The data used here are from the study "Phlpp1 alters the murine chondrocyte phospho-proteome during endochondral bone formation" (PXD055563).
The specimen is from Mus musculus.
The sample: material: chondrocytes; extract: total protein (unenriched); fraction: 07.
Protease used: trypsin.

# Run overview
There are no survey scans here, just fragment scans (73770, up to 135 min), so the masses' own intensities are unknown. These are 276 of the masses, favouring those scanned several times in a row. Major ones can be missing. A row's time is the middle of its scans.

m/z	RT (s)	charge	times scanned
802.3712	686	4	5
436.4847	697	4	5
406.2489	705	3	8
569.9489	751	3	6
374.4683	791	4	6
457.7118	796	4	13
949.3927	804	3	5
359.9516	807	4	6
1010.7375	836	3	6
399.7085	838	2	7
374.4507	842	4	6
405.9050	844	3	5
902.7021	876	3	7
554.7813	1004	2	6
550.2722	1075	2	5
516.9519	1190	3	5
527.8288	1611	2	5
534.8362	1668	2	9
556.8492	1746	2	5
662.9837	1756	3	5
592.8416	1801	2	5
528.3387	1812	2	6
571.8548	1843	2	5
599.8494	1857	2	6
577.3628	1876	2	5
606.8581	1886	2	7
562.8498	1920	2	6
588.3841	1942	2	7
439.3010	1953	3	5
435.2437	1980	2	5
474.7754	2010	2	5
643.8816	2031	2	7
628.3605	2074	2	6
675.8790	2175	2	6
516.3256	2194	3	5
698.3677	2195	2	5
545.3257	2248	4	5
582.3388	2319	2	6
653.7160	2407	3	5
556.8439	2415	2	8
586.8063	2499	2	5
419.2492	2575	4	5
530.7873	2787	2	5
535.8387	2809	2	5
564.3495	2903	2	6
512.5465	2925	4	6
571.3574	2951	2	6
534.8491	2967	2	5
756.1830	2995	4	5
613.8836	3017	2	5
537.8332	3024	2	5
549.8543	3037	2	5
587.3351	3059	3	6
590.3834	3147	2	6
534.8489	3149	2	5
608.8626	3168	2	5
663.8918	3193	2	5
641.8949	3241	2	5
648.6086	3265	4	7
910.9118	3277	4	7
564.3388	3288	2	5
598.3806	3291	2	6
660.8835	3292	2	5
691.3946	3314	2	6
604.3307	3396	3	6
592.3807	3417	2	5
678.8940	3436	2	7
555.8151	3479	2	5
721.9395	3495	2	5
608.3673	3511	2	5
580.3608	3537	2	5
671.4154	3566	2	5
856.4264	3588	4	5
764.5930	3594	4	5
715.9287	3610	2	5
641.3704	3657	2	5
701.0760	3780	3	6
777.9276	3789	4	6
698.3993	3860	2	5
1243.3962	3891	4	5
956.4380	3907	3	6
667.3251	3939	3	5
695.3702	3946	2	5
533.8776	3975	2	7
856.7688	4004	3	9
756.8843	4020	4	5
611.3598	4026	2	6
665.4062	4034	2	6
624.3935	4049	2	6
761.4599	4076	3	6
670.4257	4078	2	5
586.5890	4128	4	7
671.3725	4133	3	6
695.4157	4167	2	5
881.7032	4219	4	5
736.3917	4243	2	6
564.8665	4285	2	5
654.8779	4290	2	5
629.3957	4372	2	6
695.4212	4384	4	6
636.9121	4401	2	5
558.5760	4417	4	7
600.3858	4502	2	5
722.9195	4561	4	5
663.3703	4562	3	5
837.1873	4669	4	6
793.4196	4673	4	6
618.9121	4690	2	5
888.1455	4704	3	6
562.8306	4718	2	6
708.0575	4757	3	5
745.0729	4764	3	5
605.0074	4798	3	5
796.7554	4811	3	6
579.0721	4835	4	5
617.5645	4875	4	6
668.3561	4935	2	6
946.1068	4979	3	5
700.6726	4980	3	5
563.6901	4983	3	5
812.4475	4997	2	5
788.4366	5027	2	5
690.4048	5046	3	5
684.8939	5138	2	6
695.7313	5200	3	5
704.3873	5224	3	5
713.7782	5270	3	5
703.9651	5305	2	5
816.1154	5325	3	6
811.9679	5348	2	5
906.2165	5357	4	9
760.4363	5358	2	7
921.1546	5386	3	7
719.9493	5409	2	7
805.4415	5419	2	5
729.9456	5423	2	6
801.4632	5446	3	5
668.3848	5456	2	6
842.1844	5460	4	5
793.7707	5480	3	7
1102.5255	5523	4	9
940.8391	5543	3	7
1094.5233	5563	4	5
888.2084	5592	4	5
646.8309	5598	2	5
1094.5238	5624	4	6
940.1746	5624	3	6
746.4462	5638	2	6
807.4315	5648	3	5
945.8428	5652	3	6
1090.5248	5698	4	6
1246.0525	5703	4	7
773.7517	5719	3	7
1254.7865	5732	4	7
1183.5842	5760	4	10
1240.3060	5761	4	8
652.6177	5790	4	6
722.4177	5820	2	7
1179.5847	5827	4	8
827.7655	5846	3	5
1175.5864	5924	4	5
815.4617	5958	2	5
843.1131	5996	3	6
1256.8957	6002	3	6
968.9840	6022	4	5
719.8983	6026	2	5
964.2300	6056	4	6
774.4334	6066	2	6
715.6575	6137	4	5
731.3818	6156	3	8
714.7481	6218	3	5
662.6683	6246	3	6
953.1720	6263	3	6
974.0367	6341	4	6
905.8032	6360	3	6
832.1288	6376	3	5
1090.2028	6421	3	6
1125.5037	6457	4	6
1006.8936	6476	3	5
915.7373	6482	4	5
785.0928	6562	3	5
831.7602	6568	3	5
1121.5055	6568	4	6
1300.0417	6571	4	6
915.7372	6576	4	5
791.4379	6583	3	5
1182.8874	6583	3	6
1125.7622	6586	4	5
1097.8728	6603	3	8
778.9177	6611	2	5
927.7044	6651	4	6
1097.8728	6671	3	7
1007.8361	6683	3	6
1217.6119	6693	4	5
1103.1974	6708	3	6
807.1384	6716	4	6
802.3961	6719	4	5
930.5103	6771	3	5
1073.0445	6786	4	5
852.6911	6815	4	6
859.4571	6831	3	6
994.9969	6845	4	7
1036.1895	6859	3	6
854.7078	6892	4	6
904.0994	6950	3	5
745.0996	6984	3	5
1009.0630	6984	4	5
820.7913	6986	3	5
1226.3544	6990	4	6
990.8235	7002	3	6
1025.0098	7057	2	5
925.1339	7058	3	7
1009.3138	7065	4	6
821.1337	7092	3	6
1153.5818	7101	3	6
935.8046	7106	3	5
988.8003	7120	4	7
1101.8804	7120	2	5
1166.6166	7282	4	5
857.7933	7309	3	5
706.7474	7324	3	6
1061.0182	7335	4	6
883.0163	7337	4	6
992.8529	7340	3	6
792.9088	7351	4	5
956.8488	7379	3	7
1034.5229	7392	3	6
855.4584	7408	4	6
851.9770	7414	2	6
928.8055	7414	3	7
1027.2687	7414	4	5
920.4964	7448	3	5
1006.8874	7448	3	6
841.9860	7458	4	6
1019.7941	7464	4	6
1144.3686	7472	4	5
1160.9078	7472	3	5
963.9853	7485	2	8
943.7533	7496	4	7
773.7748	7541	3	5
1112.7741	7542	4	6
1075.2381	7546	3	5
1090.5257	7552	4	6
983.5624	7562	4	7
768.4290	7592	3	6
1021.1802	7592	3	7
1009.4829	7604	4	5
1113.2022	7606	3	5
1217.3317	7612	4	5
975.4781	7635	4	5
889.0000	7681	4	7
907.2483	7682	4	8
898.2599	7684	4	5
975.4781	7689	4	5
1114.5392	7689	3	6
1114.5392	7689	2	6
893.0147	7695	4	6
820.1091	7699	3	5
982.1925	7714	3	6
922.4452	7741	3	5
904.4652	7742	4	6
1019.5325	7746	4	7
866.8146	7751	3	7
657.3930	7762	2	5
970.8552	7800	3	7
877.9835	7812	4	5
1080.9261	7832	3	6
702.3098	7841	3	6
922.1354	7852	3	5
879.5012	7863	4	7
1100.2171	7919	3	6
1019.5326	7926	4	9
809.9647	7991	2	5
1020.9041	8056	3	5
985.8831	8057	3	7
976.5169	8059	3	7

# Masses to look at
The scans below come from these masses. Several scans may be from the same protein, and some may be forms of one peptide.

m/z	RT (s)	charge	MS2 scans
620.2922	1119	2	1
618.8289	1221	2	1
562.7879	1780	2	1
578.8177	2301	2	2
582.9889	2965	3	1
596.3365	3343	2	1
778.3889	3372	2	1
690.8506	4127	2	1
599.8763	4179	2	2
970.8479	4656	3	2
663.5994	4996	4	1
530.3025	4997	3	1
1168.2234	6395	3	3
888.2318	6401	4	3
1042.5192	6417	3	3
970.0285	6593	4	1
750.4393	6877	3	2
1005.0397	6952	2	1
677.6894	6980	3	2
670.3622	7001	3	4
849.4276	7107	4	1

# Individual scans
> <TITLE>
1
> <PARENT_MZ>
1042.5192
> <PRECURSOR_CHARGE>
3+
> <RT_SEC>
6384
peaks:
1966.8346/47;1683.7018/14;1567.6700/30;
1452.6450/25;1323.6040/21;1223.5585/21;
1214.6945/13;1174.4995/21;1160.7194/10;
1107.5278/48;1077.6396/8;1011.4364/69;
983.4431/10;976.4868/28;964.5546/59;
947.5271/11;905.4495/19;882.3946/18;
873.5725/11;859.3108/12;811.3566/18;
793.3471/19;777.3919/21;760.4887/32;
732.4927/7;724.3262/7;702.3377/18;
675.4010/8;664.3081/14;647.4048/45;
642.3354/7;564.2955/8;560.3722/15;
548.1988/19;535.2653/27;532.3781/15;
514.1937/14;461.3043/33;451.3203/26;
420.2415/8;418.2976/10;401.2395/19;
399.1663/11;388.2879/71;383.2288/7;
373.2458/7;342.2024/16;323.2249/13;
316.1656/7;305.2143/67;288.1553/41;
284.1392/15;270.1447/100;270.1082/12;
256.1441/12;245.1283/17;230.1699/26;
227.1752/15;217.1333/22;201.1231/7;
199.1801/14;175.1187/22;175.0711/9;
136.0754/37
Fragment ions:
m/z 175.0711: b(2)
m/z 175.1187: y(1)
m/z 270.1447: b(3)-H2O
m/z 288.1553: b(3)
m/z 305.2143: tag ion
m/z 342.2024: LLD internal
m/z 373.2458: a(4)
m/z 383.2288: b(4)-H2O
m/z 399.1663: PWD internal
m/z 401.2395: b(4)
m/z 514.1937: PWDD internal
m/z 535.2653: y(4)
m/z 647.4048: DVK(+304.21) internal
m/z 664.3081: y(5)
m/z 760.4887: LDVK(+304.21) internal
m/z 777.3919: y(6)
m/z 905.4495: y(7)
m/z 976.4868: y(8)
m/z 1107.5278: y(9)
m/z 1160.7194: b(8)
m/z 1323.6040: y(11)
m/z 1452.6450: y(12)
m/z 1567.6700: y(13)
Assignment: SSILLDVK(+304.21)PWDDETDMAQLETC(+57.02)VR
Confidence: 99%
From: Elongation factor 1-delta (Eef1d, P57776)

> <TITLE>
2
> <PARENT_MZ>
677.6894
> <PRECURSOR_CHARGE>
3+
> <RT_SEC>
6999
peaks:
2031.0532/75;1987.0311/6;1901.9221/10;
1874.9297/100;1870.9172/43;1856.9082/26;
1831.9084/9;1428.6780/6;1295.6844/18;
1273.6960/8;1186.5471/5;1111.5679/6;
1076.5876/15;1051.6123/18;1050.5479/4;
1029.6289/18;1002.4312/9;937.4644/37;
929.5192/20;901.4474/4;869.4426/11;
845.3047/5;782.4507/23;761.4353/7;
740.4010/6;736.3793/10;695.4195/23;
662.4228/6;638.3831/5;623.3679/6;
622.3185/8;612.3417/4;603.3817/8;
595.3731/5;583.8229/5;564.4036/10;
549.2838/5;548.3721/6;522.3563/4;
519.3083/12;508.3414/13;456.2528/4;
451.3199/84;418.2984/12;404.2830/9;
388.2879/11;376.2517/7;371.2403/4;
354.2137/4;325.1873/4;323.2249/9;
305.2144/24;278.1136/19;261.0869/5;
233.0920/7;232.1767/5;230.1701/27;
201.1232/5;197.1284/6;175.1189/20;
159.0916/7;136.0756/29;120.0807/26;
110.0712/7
Fragment ions:
m/z 175.1189: y(1)
m/z 305.2144: tag ion
m/z 583.8229: y(10)^2
m/z 603.3817: y(5)
m/z 736.3793: b(5)
m/z 1002.4312: b(7)
m/z 1029.6289: y(9)
m/z 1186.5471: b(9)
m/z 1295.6844: y(11)
m/z 1428.6780: b(11)
m/z 2031.0532: precursor
Assignment: (+304.21)-GTGTDEDALIEILTTR + a sodium ion in place of a proton (+21.982 Da) (site open)
Confidence: 40%
From: Annexin A3 (Anxa3, O35639), if the peptide is right

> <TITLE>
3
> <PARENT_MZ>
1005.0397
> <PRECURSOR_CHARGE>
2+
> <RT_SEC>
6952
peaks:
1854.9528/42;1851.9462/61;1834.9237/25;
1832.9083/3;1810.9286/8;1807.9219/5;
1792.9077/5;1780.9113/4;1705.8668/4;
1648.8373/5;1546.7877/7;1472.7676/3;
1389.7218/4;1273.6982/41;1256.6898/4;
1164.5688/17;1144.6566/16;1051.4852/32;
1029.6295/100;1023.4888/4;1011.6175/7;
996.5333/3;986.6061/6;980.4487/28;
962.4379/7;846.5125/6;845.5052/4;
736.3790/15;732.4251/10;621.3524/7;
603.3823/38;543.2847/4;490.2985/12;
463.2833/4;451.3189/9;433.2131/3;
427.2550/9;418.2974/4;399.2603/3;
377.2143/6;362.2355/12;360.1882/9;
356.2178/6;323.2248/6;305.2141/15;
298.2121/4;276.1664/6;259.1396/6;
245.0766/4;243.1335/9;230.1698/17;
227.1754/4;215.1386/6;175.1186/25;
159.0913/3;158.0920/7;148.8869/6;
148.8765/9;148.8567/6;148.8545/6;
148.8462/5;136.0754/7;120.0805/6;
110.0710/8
Fragment ions:
m/z 158.0920: y(1)-NH3
m/z 175.1186: y(1)
m/z 215.1386: LT internal
m/z 227.1754: LI internal
m/z 243.1335: IE internal
m/z 245.0766: DE internal
m/z 259.1396: y(2)-NH3
m/z 276.1664: y(2)
m/z 298.2121: ALI internal
m/z 305.2141: tag ion
m/z 356.2178: LIE internal
m/z 360.1882: y(3)-NH3
m/z 362.2355: b(1)
m/z 377.2143: y(3)
m/z 427.2550: ALIE internal
m/z 463.2833: b(2)
m/z 490.2985: y(4)
m/z 603.3823: y(5)
m/z 621.3524: b(4)
m/z 732.4251: y(6)
m/z 736.3790: b(5)
m/z 845.5052: y(7)
m/z 962.4379: b(7)-H2O
m/z 980.4487: b(7)
m/z 996.5333: precursor-NH3^2
m/z 1011.6175: y(9)-H2O
m/z 1023.4888: a(8)
m/z 1029.6295: y(9)
m/z 1051.4852: b(8)
m/z 1144.6566: y(10)
m/z 1164.5688: b(9)
m/z 1273.6982: y(11)
m/z 1546.7877: y(14)
Assignment: (+304.21)-GTGTDEDALIEILTTR
Confidence: 99%
From: Annexin A3 (Anxa3, O35639)

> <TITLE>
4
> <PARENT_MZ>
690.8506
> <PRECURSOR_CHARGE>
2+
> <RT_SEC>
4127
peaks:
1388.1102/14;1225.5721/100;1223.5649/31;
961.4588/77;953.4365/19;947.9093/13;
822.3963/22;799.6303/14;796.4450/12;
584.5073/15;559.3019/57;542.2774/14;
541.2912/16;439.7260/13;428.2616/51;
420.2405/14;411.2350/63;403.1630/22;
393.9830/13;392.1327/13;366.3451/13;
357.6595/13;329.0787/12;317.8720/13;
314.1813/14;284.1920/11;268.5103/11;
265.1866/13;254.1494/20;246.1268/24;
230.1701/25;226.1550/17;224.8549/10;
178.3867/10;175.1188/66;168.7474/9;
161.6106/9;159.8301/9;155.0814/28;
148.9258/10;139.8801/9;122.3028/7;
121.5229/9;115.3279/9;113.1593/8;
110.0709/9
Fragment ions:
m/z 155.0814: PG internal
m/z 175.1188: y(1)
m/z 254.1494: PGV internal
m/z 314.1813: y(3)-NH3
m/z 403.1630: C(+57.02)IE internal
m/z 411.2350: y(4)-NH3
m/z 420.2405: b(1)
m/z 428.2616: y(4)
m/z 542.2774: y(5)-NH3
m/z 559.3019: y(5)
m/z 822.3963: b(4)
m/z 953.4365: b(5)
m/z 961.4588: y(8)
Assignment: (+304.21)-DC(+57.02)IEMPGVR
Confidence: 95%
From: VIP36-like protein (Lman2l, P59481)

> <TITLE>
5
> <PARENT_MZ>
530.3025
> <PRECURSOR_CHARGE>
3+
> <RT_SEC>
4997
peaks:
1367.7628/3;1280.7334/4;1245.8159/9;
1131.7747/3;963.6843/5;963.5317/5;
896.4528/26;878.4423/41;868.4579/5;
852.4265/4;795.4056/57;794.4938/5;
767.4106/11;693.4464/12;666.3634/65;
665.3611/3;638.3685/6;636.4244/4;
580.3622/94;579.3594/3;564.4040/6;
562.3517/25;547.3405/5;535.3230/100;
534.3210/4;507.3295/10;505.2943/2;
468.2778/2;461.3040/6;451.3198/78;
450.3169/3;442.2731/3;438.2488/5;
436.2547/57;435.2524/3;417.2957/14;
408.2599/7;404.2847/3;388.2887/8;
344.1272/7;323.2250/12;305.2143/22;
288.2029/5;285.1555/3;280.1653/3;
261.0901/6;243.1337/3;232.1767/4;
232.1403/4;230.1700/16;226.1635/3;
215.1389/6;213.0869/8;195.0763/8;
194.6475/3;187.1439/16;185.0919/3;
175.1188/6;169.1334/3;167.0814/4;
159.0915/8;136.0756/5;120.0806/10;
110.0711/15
Fragment ions:
m/z 187.1439: TI-CO internal
m/z 215.1389: TI internal
m/z 226.1635: y(1)^2
m/z 243.1337: IE internal
m/z 261.0901: ME internal
m/z 305.2143: tag ion
m/z 408.2599: a(1)
m/z 436.2547: b(1)
m/z 451.3198: y(1)
m/z 507.3295: a(2)
m/z 535.3230: b(2)
m/z 562.3517: y(2)-H2O
m/z 580.3622: y(2)
m/z 638.3685: a(3)
m/z 666.3634: b(3)
m/z 693.4464: y(3)
m/z 767.4106: a(4)
m/z 794.4938: y(4)
m/z 795.4056: b(4)
m/z 868.4579: a(5)
m/z 878.4423: b(5)-H2O
m/z 896.4528: b(5)
Assignment: (+304.21)-MVMETIEK(+304.21)
Confidence: 99%
From: Splicing factor 3B subunit 1 (Sf3b1, Q99NB9)

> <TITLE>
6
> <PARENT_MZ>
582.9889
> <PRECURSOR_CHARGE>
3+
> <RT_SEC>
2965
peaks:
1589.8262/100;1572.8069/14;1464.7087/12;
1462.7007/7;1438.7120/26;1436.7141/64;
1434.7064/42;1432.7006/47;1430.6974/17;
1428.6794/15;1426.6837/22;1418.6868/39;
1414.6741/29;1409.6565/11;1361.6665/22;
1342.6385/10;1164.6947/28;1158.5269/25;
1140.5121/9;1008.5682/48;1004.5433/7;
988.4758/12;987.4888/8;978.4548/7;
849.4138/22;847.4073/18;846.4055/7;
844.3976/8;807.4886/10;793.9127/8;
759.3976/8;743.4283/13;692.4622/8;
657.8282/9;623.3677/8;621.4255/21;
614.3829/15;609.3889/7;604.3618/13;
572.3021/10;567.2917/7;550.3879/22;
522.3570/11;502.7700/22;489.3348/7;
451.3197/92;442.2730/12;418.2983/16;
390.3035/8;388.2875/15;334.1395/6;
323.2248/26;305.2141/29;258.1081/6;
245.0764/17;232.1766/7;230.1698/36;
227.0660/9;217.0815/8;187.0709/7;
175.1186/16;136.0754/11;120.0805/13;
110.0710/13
Fragment ions:
m/z 136.0754: imm(Y)
m/z 305.2141: tag ion
m/z 390.3035: a(1)
m/z 418.2983: b(1)
m/z 451.3197: y(1)
m/z 489.3348: b(2)
m/z 502.7700: b(6)^2
m/z 567.2917: b(7)^2
m/z 572.3021: y(6)^2
m/z 604.3618: b(3)
m/z 614.3829: y(2)
m/z 743.4283: y(3)
m/z 987.4888: y(5)
Assignment: (+304.21)-IADREDEYK(+304.21)
Confidence: 99%
From: Splicing factor 3B subunit 1 (Sf3b1, Q99NB9)

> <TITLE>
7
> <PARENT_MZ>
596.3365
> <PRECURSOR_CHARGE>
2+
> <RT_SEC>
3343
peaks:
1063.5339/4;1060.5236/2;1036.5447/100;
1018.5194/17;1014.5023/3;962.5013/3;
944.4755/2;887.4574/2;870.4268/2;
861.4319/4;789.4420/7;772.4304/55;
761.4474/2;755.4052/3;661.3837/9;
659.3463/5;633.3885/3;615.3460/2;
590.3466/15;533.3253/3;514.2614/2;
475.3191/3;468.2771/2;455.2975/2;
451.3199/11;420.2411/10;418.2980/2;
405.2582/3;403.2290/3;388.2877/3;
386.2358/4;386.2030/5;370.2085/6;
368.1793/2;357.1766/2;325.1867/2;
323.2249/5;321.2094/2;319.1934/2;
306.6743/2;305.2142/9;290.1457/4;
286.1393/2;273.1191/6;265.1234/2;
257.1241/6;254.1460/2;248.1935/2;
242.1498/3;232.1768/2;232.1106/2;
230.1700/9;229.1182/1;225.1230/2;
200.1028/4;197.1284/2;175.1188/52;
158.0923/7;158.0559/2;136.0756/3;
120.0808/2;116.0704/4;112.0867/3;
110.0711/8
Fragment ions:
m/z 112.0867: imm(R-NH3)
m/z 158.0923: y(1)-NH3
m/z 175.1188: y(1)
m/z 200.1028: AQ internal
m/z 229.1182: LD internal
m/z 242.1498: QL internal
m/z 257.1241: GAQ internal
m/z 273.1191: y(2)-NH3
m/z 290.1457: y(2)
m/z 305.2142: tag ion
m/z 357.1766: QLD internal
m/z 370.2085: LGAQ internal
m/z 386.2030: y(3)-NH3
m/z 403.2290: y(3)
m/z 420.2411: b(1)
m/z 514.2614: y(4)-NH3
m/z 533.3253: b(2)
m/z 590.3466: b(3)
m/z 633.3885: a(4)
m/z 659.3463: y(6)
m/z 661.3837: b(4)
m/z 755.4052: y(7)-NH3
m/z 761.4474: a(5)
m/z 772.4304: y(7)
m/z 789.4420: b(5)
Assignment: (+304.21)-DLGAQLDR
Confidence: 99%
From: Arf-GAP with coiled-coil, ANK repeat and PH domain-containing protein 2 (Acap2, Q6ZQK5)

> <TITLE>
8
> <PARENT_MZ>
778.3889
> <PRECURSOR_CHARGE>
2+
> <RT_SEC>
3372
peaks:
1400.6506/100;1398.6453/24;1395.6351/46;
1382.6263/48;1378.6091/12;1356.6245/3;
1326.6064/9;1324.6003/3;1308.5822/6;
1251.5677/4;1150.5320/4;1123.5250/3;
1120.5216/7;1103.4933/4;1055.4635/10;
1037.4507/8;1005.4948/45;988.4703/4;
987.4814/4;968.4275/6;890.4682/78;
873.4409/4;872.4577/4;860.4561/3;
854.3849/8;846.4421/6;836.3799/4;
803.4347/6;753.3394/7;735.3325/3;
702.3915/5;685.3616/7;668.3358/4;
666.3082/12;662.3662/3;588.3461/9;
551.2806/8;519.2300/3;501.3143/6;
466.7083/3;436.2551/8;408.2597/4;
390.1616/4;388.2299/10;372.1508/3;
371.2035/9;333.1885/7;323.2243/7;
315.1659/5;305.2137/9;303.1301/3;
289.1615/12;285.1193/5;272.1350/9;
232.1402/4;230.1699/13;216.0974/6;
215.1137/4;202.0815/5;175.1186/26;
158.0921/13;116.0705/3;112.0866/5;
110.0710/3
Fragment ions:
m/z 112.0866: imm(R-NH3)
m/z 158.0921: y(1)-NH3
m/z 175.1186: y(1)
m/z 202.0815: NS internal
m/z 215.1137: y(2)-NH3
m/z 216.0974: TN internal
m/z 232.1402: y(2)
m/z 272.1350: y(3)-NH3
m/z 285.1193: STN-H2O internal
m/z 289.1615: y(3)
m/z 303.1301: STN internal
m/z 305.2137: tag ion
m/z 315.1659: NSL internal
m/z 371.2035: y(4)-NH3
m/z 388.2299: y(4)
m/z 390.1616: STNS internal
m/z 408.2597: a(1)
m/z 436.2551: b(1)
m/z 501.3143: y(5)
m/z 551.2806: b(2)
m/z 588.3461: y(6)
m/z 666.3082: b(3)
m/z 685.3616: y(7)-NH3
m/z 702.3915: y(7)
m/z 735.3325: b(4)-H2O
m/z 753.3394: b(4)
m/z 803.4347: y(8)
m/z 836.3799: b(5)-H2O
m/z 854.3849: b(5)
m/z 872.4577: y(9)-H2O
m/z 873.4409: y(9)-NH3
m/z 890.4682: y(9)
m/z 968.4275: b(6)
m/z 987.4814: y(10)-H2O
m/z 988.4703: y(10)-NH3
m/z 1005.4948: y(10)
m/z 1037.4507: b(7)-H2O
m/z 1055.4635: b(7)
m/z 1103.4933: y(11)-NH3
m/z 1120.5216: y(11)
m/z 1150.5320: b(8)-H2O
Assignment: (+304.21)-MDDSTNSLVGGR
Confidence: 99%
From: Starch-binding domain-containing protein 1 (Stbd1, Q8C7E7)

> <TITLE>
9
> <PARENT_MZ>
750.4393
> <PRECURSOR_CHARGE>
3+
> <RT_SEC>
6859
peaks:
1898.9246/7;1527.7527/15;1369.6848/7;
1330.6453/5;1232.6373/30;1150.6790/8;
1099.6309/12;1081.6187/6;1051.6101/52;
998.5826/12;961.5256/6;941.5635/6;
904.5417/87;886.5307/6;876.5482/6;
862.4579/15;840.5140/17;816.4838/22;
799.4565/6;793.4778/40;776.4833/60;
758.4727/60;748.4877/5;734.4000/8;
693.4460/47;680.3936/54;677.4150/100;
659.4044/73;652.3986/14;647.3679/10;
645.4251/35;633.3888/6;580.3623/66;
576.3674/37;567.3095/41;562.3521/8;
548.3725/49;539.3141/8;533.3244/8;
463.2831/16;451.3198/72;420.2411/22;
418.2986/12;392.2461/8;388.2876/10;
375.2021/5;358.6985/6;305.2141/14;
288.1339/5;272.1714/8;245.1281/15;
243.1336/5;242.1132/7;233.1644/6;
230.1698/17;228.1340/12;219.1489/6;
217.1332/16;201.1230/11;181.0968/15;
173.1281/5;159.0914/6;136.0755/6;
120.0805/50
Fragment ions:
m/z 120.0805: imm(F)
m/z 173.1281: TV-CO internal
m/z 201.1230: TV internal
m/z 228.1340: VQ internal
m/z 243.1336: IE internal
m/z 305.2141: tag ion
m/z 375.2021: VQF internal
m/z 392.2461: b(1)
m/z 451.3198: y(1)
m/z 463.2831: b(2)
m/z 548.3725: a(3)
m/z 562.3521: y(2)-H2O
m/z 576.3674: b(3)
m/z 580.3623: y(2)
m/z 659.4044: b(4)-H2O
m/z 677.4150: b(4)
m/z 693.4460: y(3)
m/z 748.4877: a(5)
m/z 758.4727: b(5)-H2O
m/z 776.4833: b(5)
m/z 840.5140: y(4)
m/z 876.5482: a(6)
m/z 886.5307: b(6)-H2O
m/z 904.5417: b(6)
m/z 941.5635: y(5)
m/z 998.5826: y(6)
m/z 1051.6101: b(7)
m/z 1081.6187: y(7)-H2O
m/z 1099.6309: y(7)
m/z 1150.6790: b(8)
Assignment: (+304.21)-SALTVQFVTGTFIEK(+304.21)
Confidence: 99%
From: Ras-related protein Rap-2a (Rap2a, Q80ZJ1) (or a close relative)

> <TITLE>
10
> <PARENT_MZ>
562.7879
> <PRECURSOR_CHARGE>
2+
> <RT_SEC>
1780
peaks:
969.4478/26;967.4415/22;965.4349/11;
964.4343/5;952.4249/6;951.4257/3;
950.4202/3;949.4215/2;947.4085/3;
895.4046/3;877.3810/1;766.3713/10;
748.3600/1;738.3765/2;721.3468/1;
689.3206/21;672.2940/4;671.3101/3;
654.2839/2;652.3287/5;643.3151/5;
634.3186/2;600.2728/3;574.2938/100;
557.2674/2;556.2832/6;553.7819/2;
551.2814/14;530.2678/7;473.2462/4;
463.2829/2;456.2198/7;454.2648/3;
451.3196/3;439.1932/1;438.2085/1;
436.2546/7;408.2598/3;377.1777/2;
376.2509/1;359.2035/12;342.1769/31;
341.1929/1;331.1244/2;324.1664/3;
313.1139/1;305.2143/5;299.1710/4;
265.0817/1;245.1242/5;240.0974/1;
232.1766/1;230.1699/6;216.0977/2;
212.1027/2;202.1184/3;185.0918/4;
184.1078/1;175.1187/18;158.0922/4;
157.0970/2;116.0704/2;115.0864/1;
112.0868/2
Fragment ions:
m/z 112.0868: imm(R-NH3)
m/z 157.0970: PS-CO internal
m/z 158.0922: y(1)-NH3
m/z 175.1187: y(1)
m/z 184.1078: NP-CO internal
m/z 185.0918: PS internal
m/z 212.1027: NP internal
m/z 216.0977: TN internal
m/z 245.1242: y(2)-NH3
m/z 305.2143: tag ion
m/z 313.1139: N(+0.98)TN-H2O internal
m/z 331.1244: N(+0.98)TN internal
m/z 341.1929: y(3)-H2O
m/z 342.1769: y(3)-NH3
m/z 359.2035: y(3)
m/z 408.2598: a(1)
m/z 436.2546: b(1)
m/z 456.2198: y(4)-NH3
m/z 473.2462: y(4)
m/z 551.2814: b(2)
m/z 553.7819: precursor-H2O^2
m/z 556.2832: y(5)-H2O
m/z 557.2674: y(5)-NH3
m/z 574.2938: y(5)
m/z 634.3186: b(3)-H2O
m/z 652.3287: b(3)
m/z 671.3101: y(6)-H2O
m/z 672.2940: y(6)-NH3
m/z 689.3206: y(6)
m/z 738.3765: a(4)
m/z 748.3600: b(4)-H2O
m/z 766.3713: b(4)
Assignment: (+304.21)-MN(+0.98)TNPSR
Confidence: 99%
From: Large ribosomal subunit protein uL13 (Rpl13a, P19253)

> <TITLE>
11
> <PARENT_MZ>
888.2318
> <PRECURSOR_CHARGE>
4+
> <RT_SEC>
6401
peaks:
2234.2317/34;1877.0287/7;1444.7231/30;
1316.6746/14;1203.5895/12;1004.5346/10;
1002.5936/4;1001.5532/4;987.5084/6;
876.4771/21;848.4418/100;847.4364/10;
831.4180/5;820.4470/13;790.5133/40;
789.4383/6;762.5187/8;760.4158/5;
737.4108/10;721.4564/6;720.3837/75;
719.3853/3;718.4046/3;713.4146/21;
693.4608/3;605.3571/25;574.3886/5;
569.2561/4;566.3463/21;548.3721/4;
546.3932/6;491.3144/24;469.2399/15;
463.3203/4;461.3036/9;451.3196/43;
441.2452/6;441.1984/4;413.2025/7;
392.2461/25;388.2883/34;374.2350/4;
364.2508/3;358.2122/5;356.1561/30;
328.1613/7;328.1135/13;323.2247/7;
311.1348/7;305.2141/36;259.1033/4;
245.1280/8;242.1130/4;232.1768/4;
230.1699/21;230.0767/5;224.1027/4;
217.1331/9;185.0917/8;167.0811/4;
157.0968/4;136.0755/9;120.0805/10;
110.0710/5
Fragment ions:
m/z 120.0805: imm(F)
m/z 136.0755: imm(Y)
m/z 157.0968: PS-CO internal
m/z 167.0811: PS-H2O internal
m/z 185.0917: PS internal
m/z 217.1331: PF-CO internal
m/z 224.1027: PSG-H2O internal
m/z 230.0767: ND internal
m/z 242.1130: PSG internal
m/z 245.1280: PF internal
m/z 259.1033: SGN internal
m/z 305.2141: tag ion
m/z 328.1135: PDD internal
m/z 356.1561: PSGN internal
m/z 358.2122: LPF internal
m/z 364.2508: a(1)
m/z 392.2461: b(1)
m/z 441.1984: PDDI internal
m/z 451.3196: y(1)
m/z 463.3203: a(2)
m/z 469.2399: PSGNL internal
m/z 491.3144: b(2)
m/z 546.3932: LK(+304.21) internal
m/z 566.3463: y(2)
m/z 569.2561: PDDIQ internal
m/z 605.3571: b(3)
m/z 693.4608: FLK(+304.21) internal
m/z 713.4146: y(3)
m/z 720.3837: b(4)
m/z 760.4158: K(+304.21)PDD internal
m/z 790.5133: PFLK(+304.21) internal
m/z 820.4470: a(5)
m/z 831.4180: b(5)-NH3
m/z 848.4418: b(5)
m/z 876.4771: y(4)
m/z 987.5084: y(5)-NH3
m/z 1002.5936: PFLK(+304.21)PD internal
m/z 1004.5346: y(5)
m/z 1203.5895: b(9)
m/z 1316.6746: b(10)
m/z 1444.7231: y(9)
m/z 1877.0287: y(10)
m/z 2234.2317: y(13)
Assignment: (+304.21)-SVNDQPSGNLPFLK(+304.21)PDDIQYFDK(+304.21)
Confidence: 99%
From: Splicing factor 3B subunit 1 (Sf3b1, Q99NB9)

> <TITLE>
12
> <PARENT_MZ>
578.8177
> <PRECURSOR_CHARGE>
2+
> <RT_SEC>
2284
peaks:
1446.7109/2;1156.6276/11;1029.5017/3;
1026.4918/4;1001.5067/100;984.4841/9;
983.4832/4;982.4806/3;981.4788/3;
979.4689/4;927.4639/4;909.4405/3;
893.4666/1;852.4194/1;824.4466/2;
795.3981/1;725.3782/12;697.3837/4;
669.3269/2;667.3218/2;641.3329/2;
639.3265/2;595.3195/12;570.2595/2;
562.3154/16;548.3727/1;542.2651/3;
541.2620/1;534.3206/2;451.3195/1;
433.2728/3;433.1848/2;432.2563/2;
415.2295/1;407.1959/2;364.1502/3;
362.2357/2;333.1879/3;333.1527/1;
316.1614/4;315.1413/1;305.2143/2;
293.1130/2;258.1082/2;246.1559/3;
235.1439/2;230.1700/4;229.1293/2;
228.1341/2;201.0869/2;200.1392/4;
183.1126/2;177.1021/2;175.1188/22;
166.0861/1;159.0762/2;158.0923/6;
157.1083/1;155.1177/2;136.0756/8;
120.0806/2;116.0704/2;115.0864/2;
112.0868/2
Fragment ions:
m/z 112.0868: imm(R-NH3)
m/z 136.0756: imm(Y)
m/z 157.1083: y(1)-H2O
m/z 158.0923: y(1)-NH3
m/z 175.1188: y(1)
m/z 229.1293: y(2)-NH3
m/z 246.1559: y(2)
m/z 305.2143: tag ion
m/z 316.1614: y(3)-NH3
m/z 333.1879: y(3)
m/z 362.2357: b(1)
m/z 364.1502: AEY internal
m/z 415.2295: y(4)-NH3
m/z 432.2563: y(4)
m/z 433.2728: b(2)
m/z 534.3206: a(3)
m/z 562.3154: b(3)
m/z 595.3195: y(5)
m/z 697.3837: a(4)
m/z 725.3782: b(4)
m/z 795.3981: y(7)
m/z 824.4466: b(5)
m/z 893.4666: b(6)-H2O
m/z 1156.6276: precursor
Assignment: (+304.21)-GAEYVSAR
Confidence: 99%
From: Splicing factor 3B subunit 1 (Sf3b1, Q99NB9)

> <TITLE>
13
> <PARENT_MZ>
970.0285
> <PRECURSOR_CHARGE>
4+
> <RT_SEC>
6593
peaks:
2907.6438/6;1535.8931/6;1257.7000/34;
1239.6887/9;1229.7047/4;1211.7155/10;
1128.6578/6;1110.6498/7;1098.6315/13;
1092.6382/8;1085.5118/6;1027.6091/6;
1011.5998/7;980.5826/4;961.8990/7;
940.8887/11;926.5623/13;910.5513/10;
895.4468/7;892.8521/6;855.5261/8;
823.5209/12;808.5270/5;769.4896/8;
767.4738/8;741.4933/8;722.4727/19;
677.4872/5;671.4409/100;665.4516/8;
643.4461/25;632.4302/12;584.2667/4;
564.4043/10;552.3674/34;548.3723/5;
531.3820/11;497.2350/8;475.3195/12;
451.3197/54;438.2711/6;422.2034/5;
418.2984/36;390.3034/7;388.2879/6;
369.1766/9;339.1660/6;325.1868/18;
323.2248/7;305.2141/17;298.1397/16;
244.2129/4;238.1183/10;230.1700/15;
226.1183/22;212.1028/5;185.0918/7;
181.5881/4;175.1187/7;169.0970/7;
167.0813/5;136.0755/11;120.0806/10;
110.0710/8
Fragment ions:
m/z 167.0813: PS-H2O internal
m/z 169.0970: PA internal
m/z 185.0918: PS internal
m/z 226.1183: PQ internal
m/z 298.1397: EPA internal
m/z 305.2141: tag ion
m/z 325.1868: PQV internal
m/z 369.1766: PAEA internal
m/z 390.3034: a(1)
m/z 418.2984: b(1)
m/z 438.2711: LPQV internal
m/z 451.3197: y(1)
m/z 475.3195: b(2)
m/z 497.2350: PAEAQ internal
m/z 552.3674: y(2)
m/z 584.2667: PAEAQS internal
m/z 643.4461: a(4)
m/z 665.4516: y(3)
m/z 671.4409: b(4)
m/z 722.4727: y(4)
m/z 823.5209: y(5)
m/z 855.5261: b(6)
m/z 910.5513: y(6)
m/z 926.5623: b(7)
m/z 1011.5998: y(7)
m/z 1027.6091: b(8)
m/z 1098.6315: y(8)
m/z 1110.6498: b(9)-H2O
m/z 1128.6578: b(9)
m/z 1211.7155: y(9)
m/z 1229.7047: a(10)
m/z 1239.6887: b(10)-H2O
m/z 1257.7000: b(10)
m/z 1535.8931: y(12)
Assignment: (+304.21)-LGPVPSATTEPAEAQSATSELPQVLSTSTGLTK(+304.21)
Confidence: 99%
From: RNA-binding protein 26 (Rbm26, E9PUF4)

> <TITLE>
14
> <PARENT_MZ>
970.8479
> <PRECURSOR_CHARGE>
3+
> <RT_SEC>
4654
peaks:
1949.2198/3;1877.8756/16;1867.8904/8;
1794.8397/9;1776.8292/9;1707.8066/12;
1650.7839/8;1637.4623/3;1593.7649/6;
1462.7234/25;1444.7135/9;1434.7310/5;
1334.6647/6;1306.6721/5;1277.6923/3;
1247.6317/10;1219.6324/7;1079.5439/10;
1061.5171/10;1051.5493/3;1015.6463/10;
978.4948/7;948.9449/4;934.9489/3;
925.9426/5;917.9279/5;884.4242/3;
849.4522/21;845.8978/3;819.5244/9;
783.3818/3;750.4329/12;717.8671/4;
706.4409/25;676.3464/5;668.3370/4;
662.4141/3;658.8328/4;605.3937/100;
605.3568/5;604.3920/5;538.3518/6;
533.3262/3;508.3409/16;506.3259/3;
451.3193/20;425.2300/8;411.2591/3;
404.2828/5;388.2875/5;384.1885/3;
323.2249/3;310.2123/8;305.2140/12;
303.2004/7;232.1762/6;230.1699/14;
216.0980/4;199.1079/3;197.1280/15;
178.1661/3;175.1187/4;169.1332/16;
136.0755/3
Fragment ions:
m/z 169.1332: PV-CO internal
m/z 197.1280: PV internal
m/z 199.1079: TP internal
m/z 216.0980: SQ internal
m/z 303.2004: y(3)^2
m/z 305.2140: tag ion
m/z 310.2123: PVL internal
m/z 384.1885: PASQ internal
m/z 411.2591: TPVL internal
m/z 425.2300: b(4)^2
m/z 451.3193: y(1)
m/z 508.3409: y(2)
m/z 605.3937: y(3)
m/z 658.8328: b(9)-H2O^2
m/z 706.4409: y(4)
m/z 819.5244: y(5)
m/z 845.8978: b(13)-NH3^2
m/z 849.4522: b(4)
m/z 978.4948: b(5)
m/z 1015.6463: y(7)
m/z 1051.5493: a(6)
m/z 1079.5439: b(6)
m/z 1219.6324: a(8)
m/z 1247.6317: b(8)
m/z 1306.6721: a(9)
m/z 1334.6647: b(9)
m/z 1434.7310: a(10)
m/z 1444.7135: b(10)-H2O
m/z 1462.7234: b(10)
m/z 1593.7649: b(11)
m/z 1650.7839: b(12)
m/z 1707.8066: b(13)
m/z 1776.8292: b(14)-H2O
m/z 1794.8397: b(14)
m/z 1877.8756: b(15)-H2O
Assignment: (+304.21)-SRWDETPASQMGGSTPVLTPGK(+304.21)
Confidence: 99%
From: Splicing factor 3B subunit 1 (Sf3b1, Q99NB9)

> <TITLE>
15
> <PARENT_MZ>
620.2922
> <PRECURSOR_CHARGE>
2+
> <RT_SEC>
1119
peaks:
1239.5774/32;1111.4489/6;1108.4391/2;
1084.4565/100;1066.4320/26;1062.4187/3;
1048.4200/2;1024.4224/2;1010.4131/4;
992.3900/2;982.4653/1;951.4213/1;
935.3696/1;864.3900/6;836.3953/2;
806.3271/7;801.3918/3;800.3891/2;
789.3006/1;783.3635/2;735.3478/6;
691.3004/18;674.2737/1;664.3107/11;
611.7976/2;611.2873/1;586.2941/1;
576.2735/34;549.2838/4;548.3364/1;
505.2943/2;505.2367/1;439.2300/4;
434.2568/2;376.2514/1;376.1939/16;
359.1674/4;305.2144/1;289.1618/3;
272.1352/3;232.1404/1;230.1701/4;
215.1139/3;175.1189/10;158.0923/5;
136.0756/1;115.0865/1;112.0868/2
Fragment ions:
m/z 112.0868: imm(R-NH3)
m/z 158.0923: y(1)-NH3
m/z 175.1189: y(1)
m/z 215.1139: y(2)-NH3
m/z 232.1404: y(2)
m/z 272.1352: y(3)-NH3
m/z 289.1618: y(3)
m/z 305.2144: tag ion
m/z 359.1674: y(4)-NH3
m/z 376.1939: y(4)
m/z 434.2568: b(1)
m/z 505.2367: y(5)
m/z 549.2838: b(2)
m/z 576.2735: y(6)
m/z 611.2873: precursor-H2O^2
m/z 664.3107: b(3)
m/z 674.2737: y(7)-NH3
m/z 691.3004: y(7)
m/z 735.3478: b(4)
m/z 789.3006: y(8)-NH3
m/z 806.3271: y(8)
m/z 836.3953: a(5)
m/z 864.3900: b(5)
m/z 951.4213: b(6)
m/z 1239.5774: precursor
Assignment: (+304.21)-EDDAESGGR
Confidence: 99%
From: Erythrocyte membrane protein band 4.1 like 1 (Epb41l1, E9PV14)

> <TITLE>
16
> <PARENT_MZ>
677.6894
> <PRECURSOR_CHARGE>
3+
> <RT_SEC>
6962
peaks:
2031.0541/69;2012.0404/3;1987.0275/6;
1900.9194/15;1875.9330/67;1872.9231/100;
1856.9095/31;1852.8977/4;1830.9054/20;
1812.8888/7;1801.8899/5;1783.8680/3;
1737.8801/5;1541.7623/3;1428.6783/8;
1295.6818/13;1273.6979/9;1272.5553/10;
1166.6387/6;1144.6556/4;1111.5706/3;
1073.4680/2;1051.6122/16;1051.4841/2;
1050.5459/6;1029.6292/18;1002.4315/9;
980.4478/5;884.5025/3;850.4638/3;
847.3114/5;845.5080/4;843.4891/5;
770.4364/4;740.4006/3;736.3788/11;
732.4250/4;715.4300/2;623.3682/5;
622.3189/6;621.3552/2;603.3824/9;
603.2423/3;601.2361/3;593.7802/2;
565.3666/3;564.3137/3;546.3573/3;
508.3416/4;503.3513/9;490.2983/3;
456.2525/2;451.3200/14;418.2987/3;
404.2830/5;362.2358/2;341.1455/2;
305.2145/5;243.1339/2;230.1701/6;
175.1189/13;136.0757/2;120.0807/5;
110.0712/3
Compared with scan 3, this peptide measures about 21.98 Da heavier. The peaks in common include that scan's b(4), b(5), y(1), y(4), y(5), y(6), y(7) and y(9). Shifted by that mass: scan 3's b(7) to 1002.4315, b(8) to 1073.4680, y(10) to 1166.6387, y(11) to 1295.6818.
Fragment ions:
m/z 175.1189: y(1)
m/z 305.2145: tag ion
m/z 362.2358: b(1)
m/z 490.2983: y(4)
m/z 603.3824: y(5)
m/z 621.3552: b(4)
m/z 732.4250: y(6)
m/z 736.3788: b(5)
m/z 845.5080: y(7)
m/z 1002.4315: b(7)
m/z 1029.6292: y(9)
m/z 1073.4680: b(8)
m/z 1166.6387: y(10)
m/z 1295.6818: y(11)
m/z 1428.6783: b(11)
m/z 1541.7623: b(12)
m/z 1737.8801: b(14)-H2O
m/z 2031.0541: precursor
Assignment: (+304.21)-GTGTDEDALIEILTTR with a sodium ion in place of a proton (+21.982 Da) (unlocalised)
Confidence: 90%
From: Annexin A3 (Anxa3, O35639)

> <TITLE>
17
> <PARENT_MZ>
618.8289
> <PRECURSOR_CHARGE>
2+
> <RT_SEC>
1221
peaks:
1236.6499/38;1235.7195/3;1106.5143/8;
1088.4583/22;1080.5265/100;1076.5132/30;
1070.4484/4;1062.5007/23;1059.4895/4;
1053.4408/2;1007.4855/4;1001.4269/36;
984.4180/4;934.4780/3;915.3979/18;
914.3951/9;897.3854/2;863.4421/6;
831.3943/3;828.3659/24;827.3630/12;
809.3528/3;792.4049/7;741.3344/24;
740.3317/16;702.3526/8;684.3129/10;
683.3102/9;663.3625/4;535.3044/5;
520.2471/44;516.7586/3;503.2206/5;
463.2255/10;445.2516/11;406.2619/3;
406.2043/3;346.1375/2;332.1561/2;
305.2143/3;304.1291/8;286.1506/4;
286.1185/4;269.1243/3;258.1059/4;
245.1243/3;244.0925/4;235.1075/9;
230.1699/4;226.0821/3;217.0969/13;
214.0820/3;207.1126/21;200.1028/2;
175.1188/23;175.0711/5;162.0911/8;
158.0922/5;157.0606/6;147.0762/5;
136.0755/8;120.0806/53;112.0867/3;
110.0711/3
Fragment ions:
m/z 112.0867: imm(R-NH3)
m/z 158.0922: y(1)-NH3
m/z 175.1188: y(1)
m/z 286.1506: y(2)-NH3
m/z 305.2143: tag ion
m/z 406.2619: b(1)
m/z 445.2516: y(4)
m/z 535.3044: b(2)
m/z 663.3625: b(3)
m/z 702.3526: y(6)
m/z 792.4049: b(4)
m/z 831.3943: y(7)
m/z 863.4421: b(5)
m/z 934.4780: b(6)
m/z 1236.6499: precursor
Assignment: (+304.21)-TEQEAAQR
Confidence: 90%
From: Calmodulin-regulated spectrin-associated protein 3 (Camsap3, Q80VC9)

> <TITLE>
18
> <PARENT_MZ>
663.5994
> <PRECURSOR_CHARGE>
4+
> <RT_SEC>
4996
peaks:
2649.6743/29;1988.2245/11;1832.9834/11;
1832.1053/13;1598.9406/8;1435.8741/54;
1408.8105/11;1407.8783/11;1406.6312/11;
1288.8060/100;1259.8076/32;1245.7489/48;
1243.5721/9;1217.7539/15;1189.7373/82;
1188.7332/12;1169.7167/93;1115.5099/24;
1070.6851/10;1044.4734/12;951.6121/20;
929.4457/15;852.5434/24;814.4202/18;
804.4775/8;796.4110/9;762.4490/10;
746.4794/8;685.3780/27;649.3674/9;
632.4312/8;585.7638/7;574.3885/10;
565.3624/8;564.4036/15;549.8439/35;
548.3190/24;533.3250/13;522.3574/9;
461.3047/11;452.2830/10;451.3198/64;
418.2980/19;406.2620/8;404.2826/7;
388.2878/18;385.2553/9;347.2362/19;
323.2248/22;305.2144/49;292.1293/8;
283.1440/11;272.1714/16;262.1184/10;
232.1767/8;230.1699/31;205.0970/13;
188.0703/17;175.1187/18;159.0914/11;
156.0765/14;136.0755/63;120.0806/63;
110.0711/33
Fragment ions:
m/z 110.0711: imm(H)
m/z 120.0806: imm(F)
m/z 136.0755: imm(Y)
m/z 175.1187: y(1)
m/z 272.1714: y(2)
m/z 305.2144: tag ion
m/z 385.2553: y(3)
m/z 548.3190: y(4)
m/z 549.8439: b(4)^2
m/z 685.3780: y(5)
m/z 796.4110: y(6)-H2O
m/z 814.4202: y(6)
m/z 852.5434: b(2)
m/z 929.4457: y(7)
m/z 951.6121: b(3)
m/z 1044.4734: y(8)
m/z 1115.5099: y(9)
m/z 1217.7539: a(5)
m/z 1243.5721: y(10)
m/z 1245.7489: b(5)
m/z 1406.6312: y(11)
m/z 1408.8105: b(6)
Assignment: (+304.21)-K(+304.21)DVFFYQADDEHYIPR
Confidence: 99%
From: Tubulin gamma-1 chain (Tubg1, P83887) (or a close relative)

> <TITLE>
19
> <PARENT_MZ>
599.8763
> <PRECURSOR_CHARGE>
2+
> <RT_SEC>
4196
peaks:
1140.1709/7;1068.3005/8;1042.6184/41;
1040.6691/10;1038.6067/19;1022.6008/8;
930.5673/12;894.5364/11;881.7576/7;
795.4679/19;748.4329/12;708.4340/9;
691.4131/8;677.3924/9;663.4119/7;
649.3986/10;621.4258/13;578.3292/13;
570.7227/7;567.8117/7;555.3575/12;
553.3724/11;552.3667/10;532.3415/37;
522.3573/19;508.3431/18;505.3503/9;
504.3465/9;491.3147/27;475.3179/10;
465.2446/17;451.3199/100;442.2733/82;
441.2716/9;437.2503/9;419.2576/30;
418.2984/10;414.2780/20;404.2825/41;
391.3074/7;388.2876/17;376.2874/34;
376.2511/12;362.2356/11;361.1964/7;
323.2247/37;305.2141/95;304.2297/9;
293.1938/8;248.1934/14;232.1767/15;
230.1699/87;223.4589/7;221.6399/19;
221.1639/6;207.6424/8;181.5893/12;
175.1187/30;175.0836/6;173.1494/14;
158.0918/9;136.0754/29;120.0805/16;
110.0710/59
Fragment ions:
m/z 110.0710: imm(H)
m/z 305.2141: tag ion
m/z 451.3199: y(1)
m/z 491.3147: y(2)-NH3
m/z 508.3431: y(2)
m/z 578.3292: b(4)
m/z 621.4258: y(3)
m/z 691.4131: b(5)
m/z 748.4329: b(6)
Assignment: HRQRLGK(+304.21)
Confidence: 80%
From: Calmodulin-regulated spectrin-associated protein 3 (Camsap3, Q80VC9), if the peptide is right

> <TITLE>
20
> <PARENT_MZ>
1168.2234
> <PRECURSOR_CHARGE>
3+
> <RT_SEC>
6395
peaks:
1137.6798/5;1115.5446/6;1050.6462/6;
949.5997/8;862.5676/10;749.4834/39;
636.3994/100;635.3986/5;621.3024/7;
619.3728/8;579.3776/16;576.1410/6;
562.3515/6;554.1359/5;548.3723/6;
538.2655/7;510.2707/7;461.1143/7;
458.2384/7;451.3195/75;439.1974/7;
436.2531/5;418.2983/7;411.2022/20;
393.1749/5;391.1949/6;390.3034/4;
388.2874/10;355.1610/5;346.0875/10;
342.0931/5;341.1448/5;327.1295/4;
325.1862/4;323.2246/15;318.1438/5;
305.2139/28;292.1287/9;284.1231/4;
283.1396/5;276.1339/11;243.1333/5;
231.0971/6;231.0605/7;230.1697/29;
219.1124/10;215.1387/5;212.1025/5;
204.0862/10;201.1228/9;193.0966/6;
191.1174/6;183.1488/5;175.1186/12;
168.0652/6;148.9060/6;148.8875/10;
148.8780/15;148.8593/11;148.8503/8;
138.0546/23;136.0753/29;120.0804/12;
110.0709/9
Fragment ions:
m/z 120.0804: imm(F)
m/z 136.0753: imm(Y)
m/z 191.1174: a(2)
m/z 201.1228: VT internal
m/z 215.1387: EL-CO internal
m/z 219.1124: b(2)
m/z 231.0605: DD internal
m/z 231.0971: TE internal
m/z 243.1333: EL internal
m/z 276.1339: b(3)
m/z 292.1287: AGY internal
m/z 305.2139: tag ion
m/z 346.0875: DDD internal
m/z 391.1949: AGYV internal
m/z 411.2022: a(4)
m/z 439.1974: b(4)
m/z 451.3195: y(1)
m/z 461.1143: DDDD internal
m/z 510.2707: a(5)
m/z 538.2655: b(5)
m/z 562.3515: y(2)-NH3
m/z 579.3776: y(2)
m/z 619.3728: y(3)-NH3
m/z 621.3024: b(6)-H2O
m/z 636.3994: y(3)
m/z 749.4834: y(4)
m/z 862.5676: y(5)
m/z 949.5997: y(6)
m/z 1050.6462: y(7)
m/z 1137.6798: y(8)
Assignment: FAGYVTSIAATELEDDDDDYSSSTSLLGQK(+304.21)
Confidence: 90%
From: Splicing factor 3B subunit 1 (Sf3b1, Q99NB9)

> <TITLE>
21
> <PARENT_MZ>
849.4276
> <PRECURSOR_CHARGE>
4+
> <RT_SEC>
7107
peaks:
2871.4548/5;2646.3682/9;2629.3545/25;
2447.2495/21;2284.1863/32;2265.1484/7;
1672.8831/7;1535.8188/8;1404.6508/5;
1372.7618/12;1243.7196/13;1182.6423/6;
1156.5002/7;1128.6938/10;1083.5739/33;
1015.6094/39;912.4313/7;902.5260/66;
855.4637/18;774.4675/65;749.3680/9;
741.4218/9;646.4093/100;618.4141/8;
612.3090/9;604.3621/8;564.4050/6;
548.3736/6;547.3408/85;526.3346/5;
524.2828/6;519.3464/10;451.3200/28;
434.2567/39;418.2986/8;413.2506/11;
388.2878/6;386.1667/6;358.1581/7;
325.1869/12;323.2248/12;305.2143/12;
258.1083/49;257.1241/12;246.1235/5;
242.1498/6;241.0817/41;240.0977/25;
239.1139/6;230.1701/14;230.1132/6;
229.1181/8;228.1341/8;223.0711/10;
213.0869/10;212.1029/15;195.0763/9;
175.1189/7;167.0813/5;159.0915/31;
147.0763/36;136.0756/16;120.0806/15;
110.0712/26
Fragment ions:
m/z 110.0712: imm(H)
m/z 136.0756: imm(Y)
m/z 147.0763: y(1)
m/z 159.0915: imm(W)
m/z 212.1029: TQ-H2O internal
m/z 213.0869: PD internal
m/z 228.1341: VQ internal
m/z 229.1181: ID internal
m/z 230.1132: TQ internal
m/z 242.1498: QL internal
m/z 257.1241: QQ internal
m/z 258.1083: y(2)-H2O
m/z 305.2143: tag ion
m/z 358.1581: IDE internal
m/z 386.1667: y(3)-H2O
m/z 434.2567: b(1)
m/z 519.3464: a(2)
m/z 547.3408: b(2)
m/z 618.4141: a(3)
m/z 646.4093: b(3)
m/z 774.4675: b(4)
m/z 902.5260: b(5)
m/z 1015.6094: b(6)
m/z 1128.6938: b(7)
m/z 1243.7196: b(8)
m/z 1372.7618: b(9)
m/z 1535.8188: b(10)
m/z 1672.8831: b(11)
m/z 2284.1863: b(17)
m/z 2447.2495: b(18)
m/z 2629.3545: b(20)-H2O
Assignment: (+304.21)-EIVQQLIDEYHAATRPDYISWGTQEQ
Confidence: 99%
From: Tubulin gamma-1 chain (Tubg1, P83887)

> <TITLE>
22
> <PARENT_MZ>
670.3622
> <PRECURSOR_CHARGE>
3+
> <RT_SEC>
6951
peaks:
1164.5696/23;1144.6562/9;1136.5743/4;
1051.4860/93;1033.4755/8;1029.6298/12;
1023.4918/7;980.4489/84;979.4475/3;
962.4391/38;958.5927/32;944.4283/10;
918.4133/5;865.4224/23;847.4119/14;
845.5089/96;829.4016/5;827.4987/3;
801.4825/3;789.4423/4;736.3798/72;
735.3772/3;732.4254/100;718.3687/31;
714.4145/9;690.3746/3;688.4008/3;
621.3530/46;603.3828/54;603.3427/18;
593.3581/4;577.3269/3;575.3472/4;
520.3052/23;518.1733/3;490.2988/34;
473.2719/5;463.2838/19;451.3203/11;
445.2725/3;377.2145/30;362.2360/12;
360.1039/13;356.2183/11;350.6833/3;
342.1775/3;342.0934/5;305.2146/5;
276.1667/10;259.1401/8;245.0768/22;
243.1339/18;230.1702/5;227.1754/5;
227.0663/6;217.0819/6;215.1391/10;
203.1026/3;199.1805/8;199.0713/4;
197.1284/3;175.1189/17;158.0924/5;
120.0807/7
Same neutral mass as scan 3, in a different charge state and at about the same time. Shared peaks include that scan's y(2), y(3), y(4), y(5), y(6), y(7), y(9) and y(10).
Fragment ions:
m/z 158.0924: y(1)-NH3
m/z 175.1189: y(1)
m/z 197.1284: LT-H2O internal
m/z 199.0713: TD-H2O internal
m/z 199.1805: LI-CO internal
m/z 203.1026: TT internal
m/z 215.1391: LT internal
m/z 217.0819: TD internal
m/z 227.0663: DE-H2O internal
m/z 227.1754: LI internal
m/z 243.1339: IE internal
m/z 245.0768: DE internal
m/z 259.1401: y(2)-NH3
m/z 276.1667: y(2)
m/z 305.2146: tag ion
m/z 342.0934: DED-H2O internal
m/z 356.2183: LIE internal
m/z 360.1039: DED internal
m/z 362.2360: b(1)
m/z 377.2145: y(3)
m/z 445.2725: b(2)-H2O
m/z 463.2838: b(2)
m/z 473.2719: y(4)-NH3
m/z 490.2988: y(4)
m/z 520.3052: b(3)
m/z 593.3581: a(4)
m/z 603.3427: b(4)-H2O
m/z 603.3828: y(5)
m/z 621.3530: b(4)
m/z 714.4145: y(6)-H2O
m/z 718.3687: b(5)-H2O
m/z 732.4254: y(6)
m/z 736.3798: b(5)
m/z 827.4987: y(7)-H2O
m/z 845.5089: y(7)
m/z 847.4119: b(6)-H2O
m/z 865.4224: b(6)
m/z 958.5927: y(8)
m/z 962.4391: b(7)-H2O
m/z 980.4489: b(7)
m/z 1023.4918: a(8)
m/z 1029.6298: y(9)
m/z 1033.4755: b(8)-H2O
m/z 1051.4860: b(8)
m/z 1136.5743: a(9)
m/z 1144.6562: y(10)
m/z 1164.5696: b(9)
Assignment: (+304.21)-GTGTDEDALIEILTTR
Confidence: 99%
From: Annexin A3 (Anxa3, O35639)

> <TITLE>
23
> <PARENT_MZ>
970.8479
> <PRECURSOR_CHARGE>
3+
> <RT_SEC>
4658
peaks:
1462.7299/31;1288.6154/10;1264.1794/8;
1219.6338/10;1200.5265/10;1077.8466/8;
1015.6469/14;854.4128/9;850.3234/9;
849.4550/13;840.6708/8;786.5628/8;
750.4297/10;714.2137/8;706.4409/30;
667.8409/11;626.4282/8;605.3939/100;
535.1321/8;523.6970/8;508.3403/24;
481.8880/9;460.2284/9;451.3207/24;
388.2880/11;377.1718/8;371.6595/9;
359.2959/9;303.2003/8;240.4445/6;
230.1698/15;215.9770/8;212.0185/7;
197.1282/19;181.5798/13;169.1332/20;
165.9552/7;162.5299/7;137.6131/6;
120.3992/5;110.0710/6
The same precursor as scan 14 and at about the same time. Recurring here: that scan's b(4), b(10), y(1), y(2), y(3), y(3)^2, y(4) and y(7).
Fragment ions:
m/z 169.1332: PV-CO internal
m/z 197.1282: PV internal
m/z 303.2003: y(3)^2
m/z 451.3207: y(1)
m/z 508.3403: y(2)
m/z 605.3939: y(3)
m/z 667.8409: b(9)^2
m/z 706.4409: y(4)
m/z 849.4550: b(4)
m/z 854.4128: b(13)^2
m/z 1015.6469: y(7)
m/z 1462.7299: b(10)
Assignment: (+304.21)-SRWDETPASQMGGSTPVLTPGK(+304.21)
Confidence: 90%
From: Splicing factor 3B subunit 1 (Sf3b1, Q99NB9)

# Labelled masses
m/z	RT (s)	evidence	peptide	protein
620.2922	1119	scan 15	(+304.21)-EDDAESGGR	Epb41l1
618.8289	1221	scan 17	(+304.21)-TEQEAAQR	Camsap3
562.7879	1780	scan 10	(+304.21)-MN(+0.98)TNPSR	Rpl13a
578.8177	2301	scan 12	(+304.21)-GAEYVSAR	Sf3b1
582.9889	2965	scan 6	(+304.21)-IADREDEYK(+304.21)	Sf3b1
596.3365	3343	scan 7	(+304.21)-DLGAQLDR	Acap2
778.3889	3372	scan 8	(+304.21)-MDDSTNSLVGGR	Stbd1
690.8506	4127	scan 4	(+304.21)-DC(+57.02)IEMPGVR	Lman2l
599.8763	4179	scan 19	HRQRLGK(+304.21) (uncertain)	Camsap3, if the peptide is right
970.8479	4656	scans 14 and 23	(+304.21)-SRWDETPASQMGGSTPVLTPGK(+304.21)	Sf3b1
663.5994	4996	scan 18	(+304.21)-K(+304.21)DVFFYQADDEHYIPR	Tubg1 (or a close relative)
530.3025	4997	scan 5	(+304.21)-MVMETIEK(+304.21)	Sf3b1
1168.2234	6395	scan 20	FAGYVTSIAATELEDDDDDYSSSTSLLGQK(+304.21)	Sf3b1
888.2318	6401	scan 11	(+304.21)-SVNDQPSGNLPFLK(+304.21)PDDIQYFDK(+304.21)	Sf3b1
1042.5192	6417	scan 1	SSILLDVK(+304.21)PWDDETDMAQLETC(+57.02)VR	Eef1d
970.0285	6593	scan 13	(+304.21)-LGPVPSATTEPAEAQSATSELPQVLSTSTGLTK(+304.21)	Rbm26
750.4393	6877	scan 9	(+304.21)-SALTVQFVTGTFIEK(+304.21)	Rap2a (or a close relative)
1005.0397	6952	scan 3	(+304.21)-GTGTDEDALIEILTTR	Anxa3
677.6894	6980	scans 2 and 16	(+304.21)-GTGTDEDALIEILTTR + a sodium ion in place of a proton (+21.982 Da) (site open)	Anxa3
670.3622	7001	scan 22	(+304.21)-GTGTDEDALIEILTTR	Anxa3
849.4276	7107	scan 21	(+304.21)-EIVQQLIDEYHAATRPDYISWGTQEQ	Tubg1

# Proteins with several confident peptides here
- Scans 5, 6, 11, 12, 14, 20 and 23: 6 peptides of Splicing factor 3B subunit 1 (Sf3b1, Q99NB9). These scans cover residues 51-80, 112-120, 336-357, 455-477, 867-874 and 1046-1053 of its 1304 residues.
- Scans 18 and 21: 2 peptides of Tubulin gamma-1 chain (Tubg1, P83887). These scans cover residues 48-63 and 426-451 of its 451 residues. 1 of the peptides could also come from a close relative.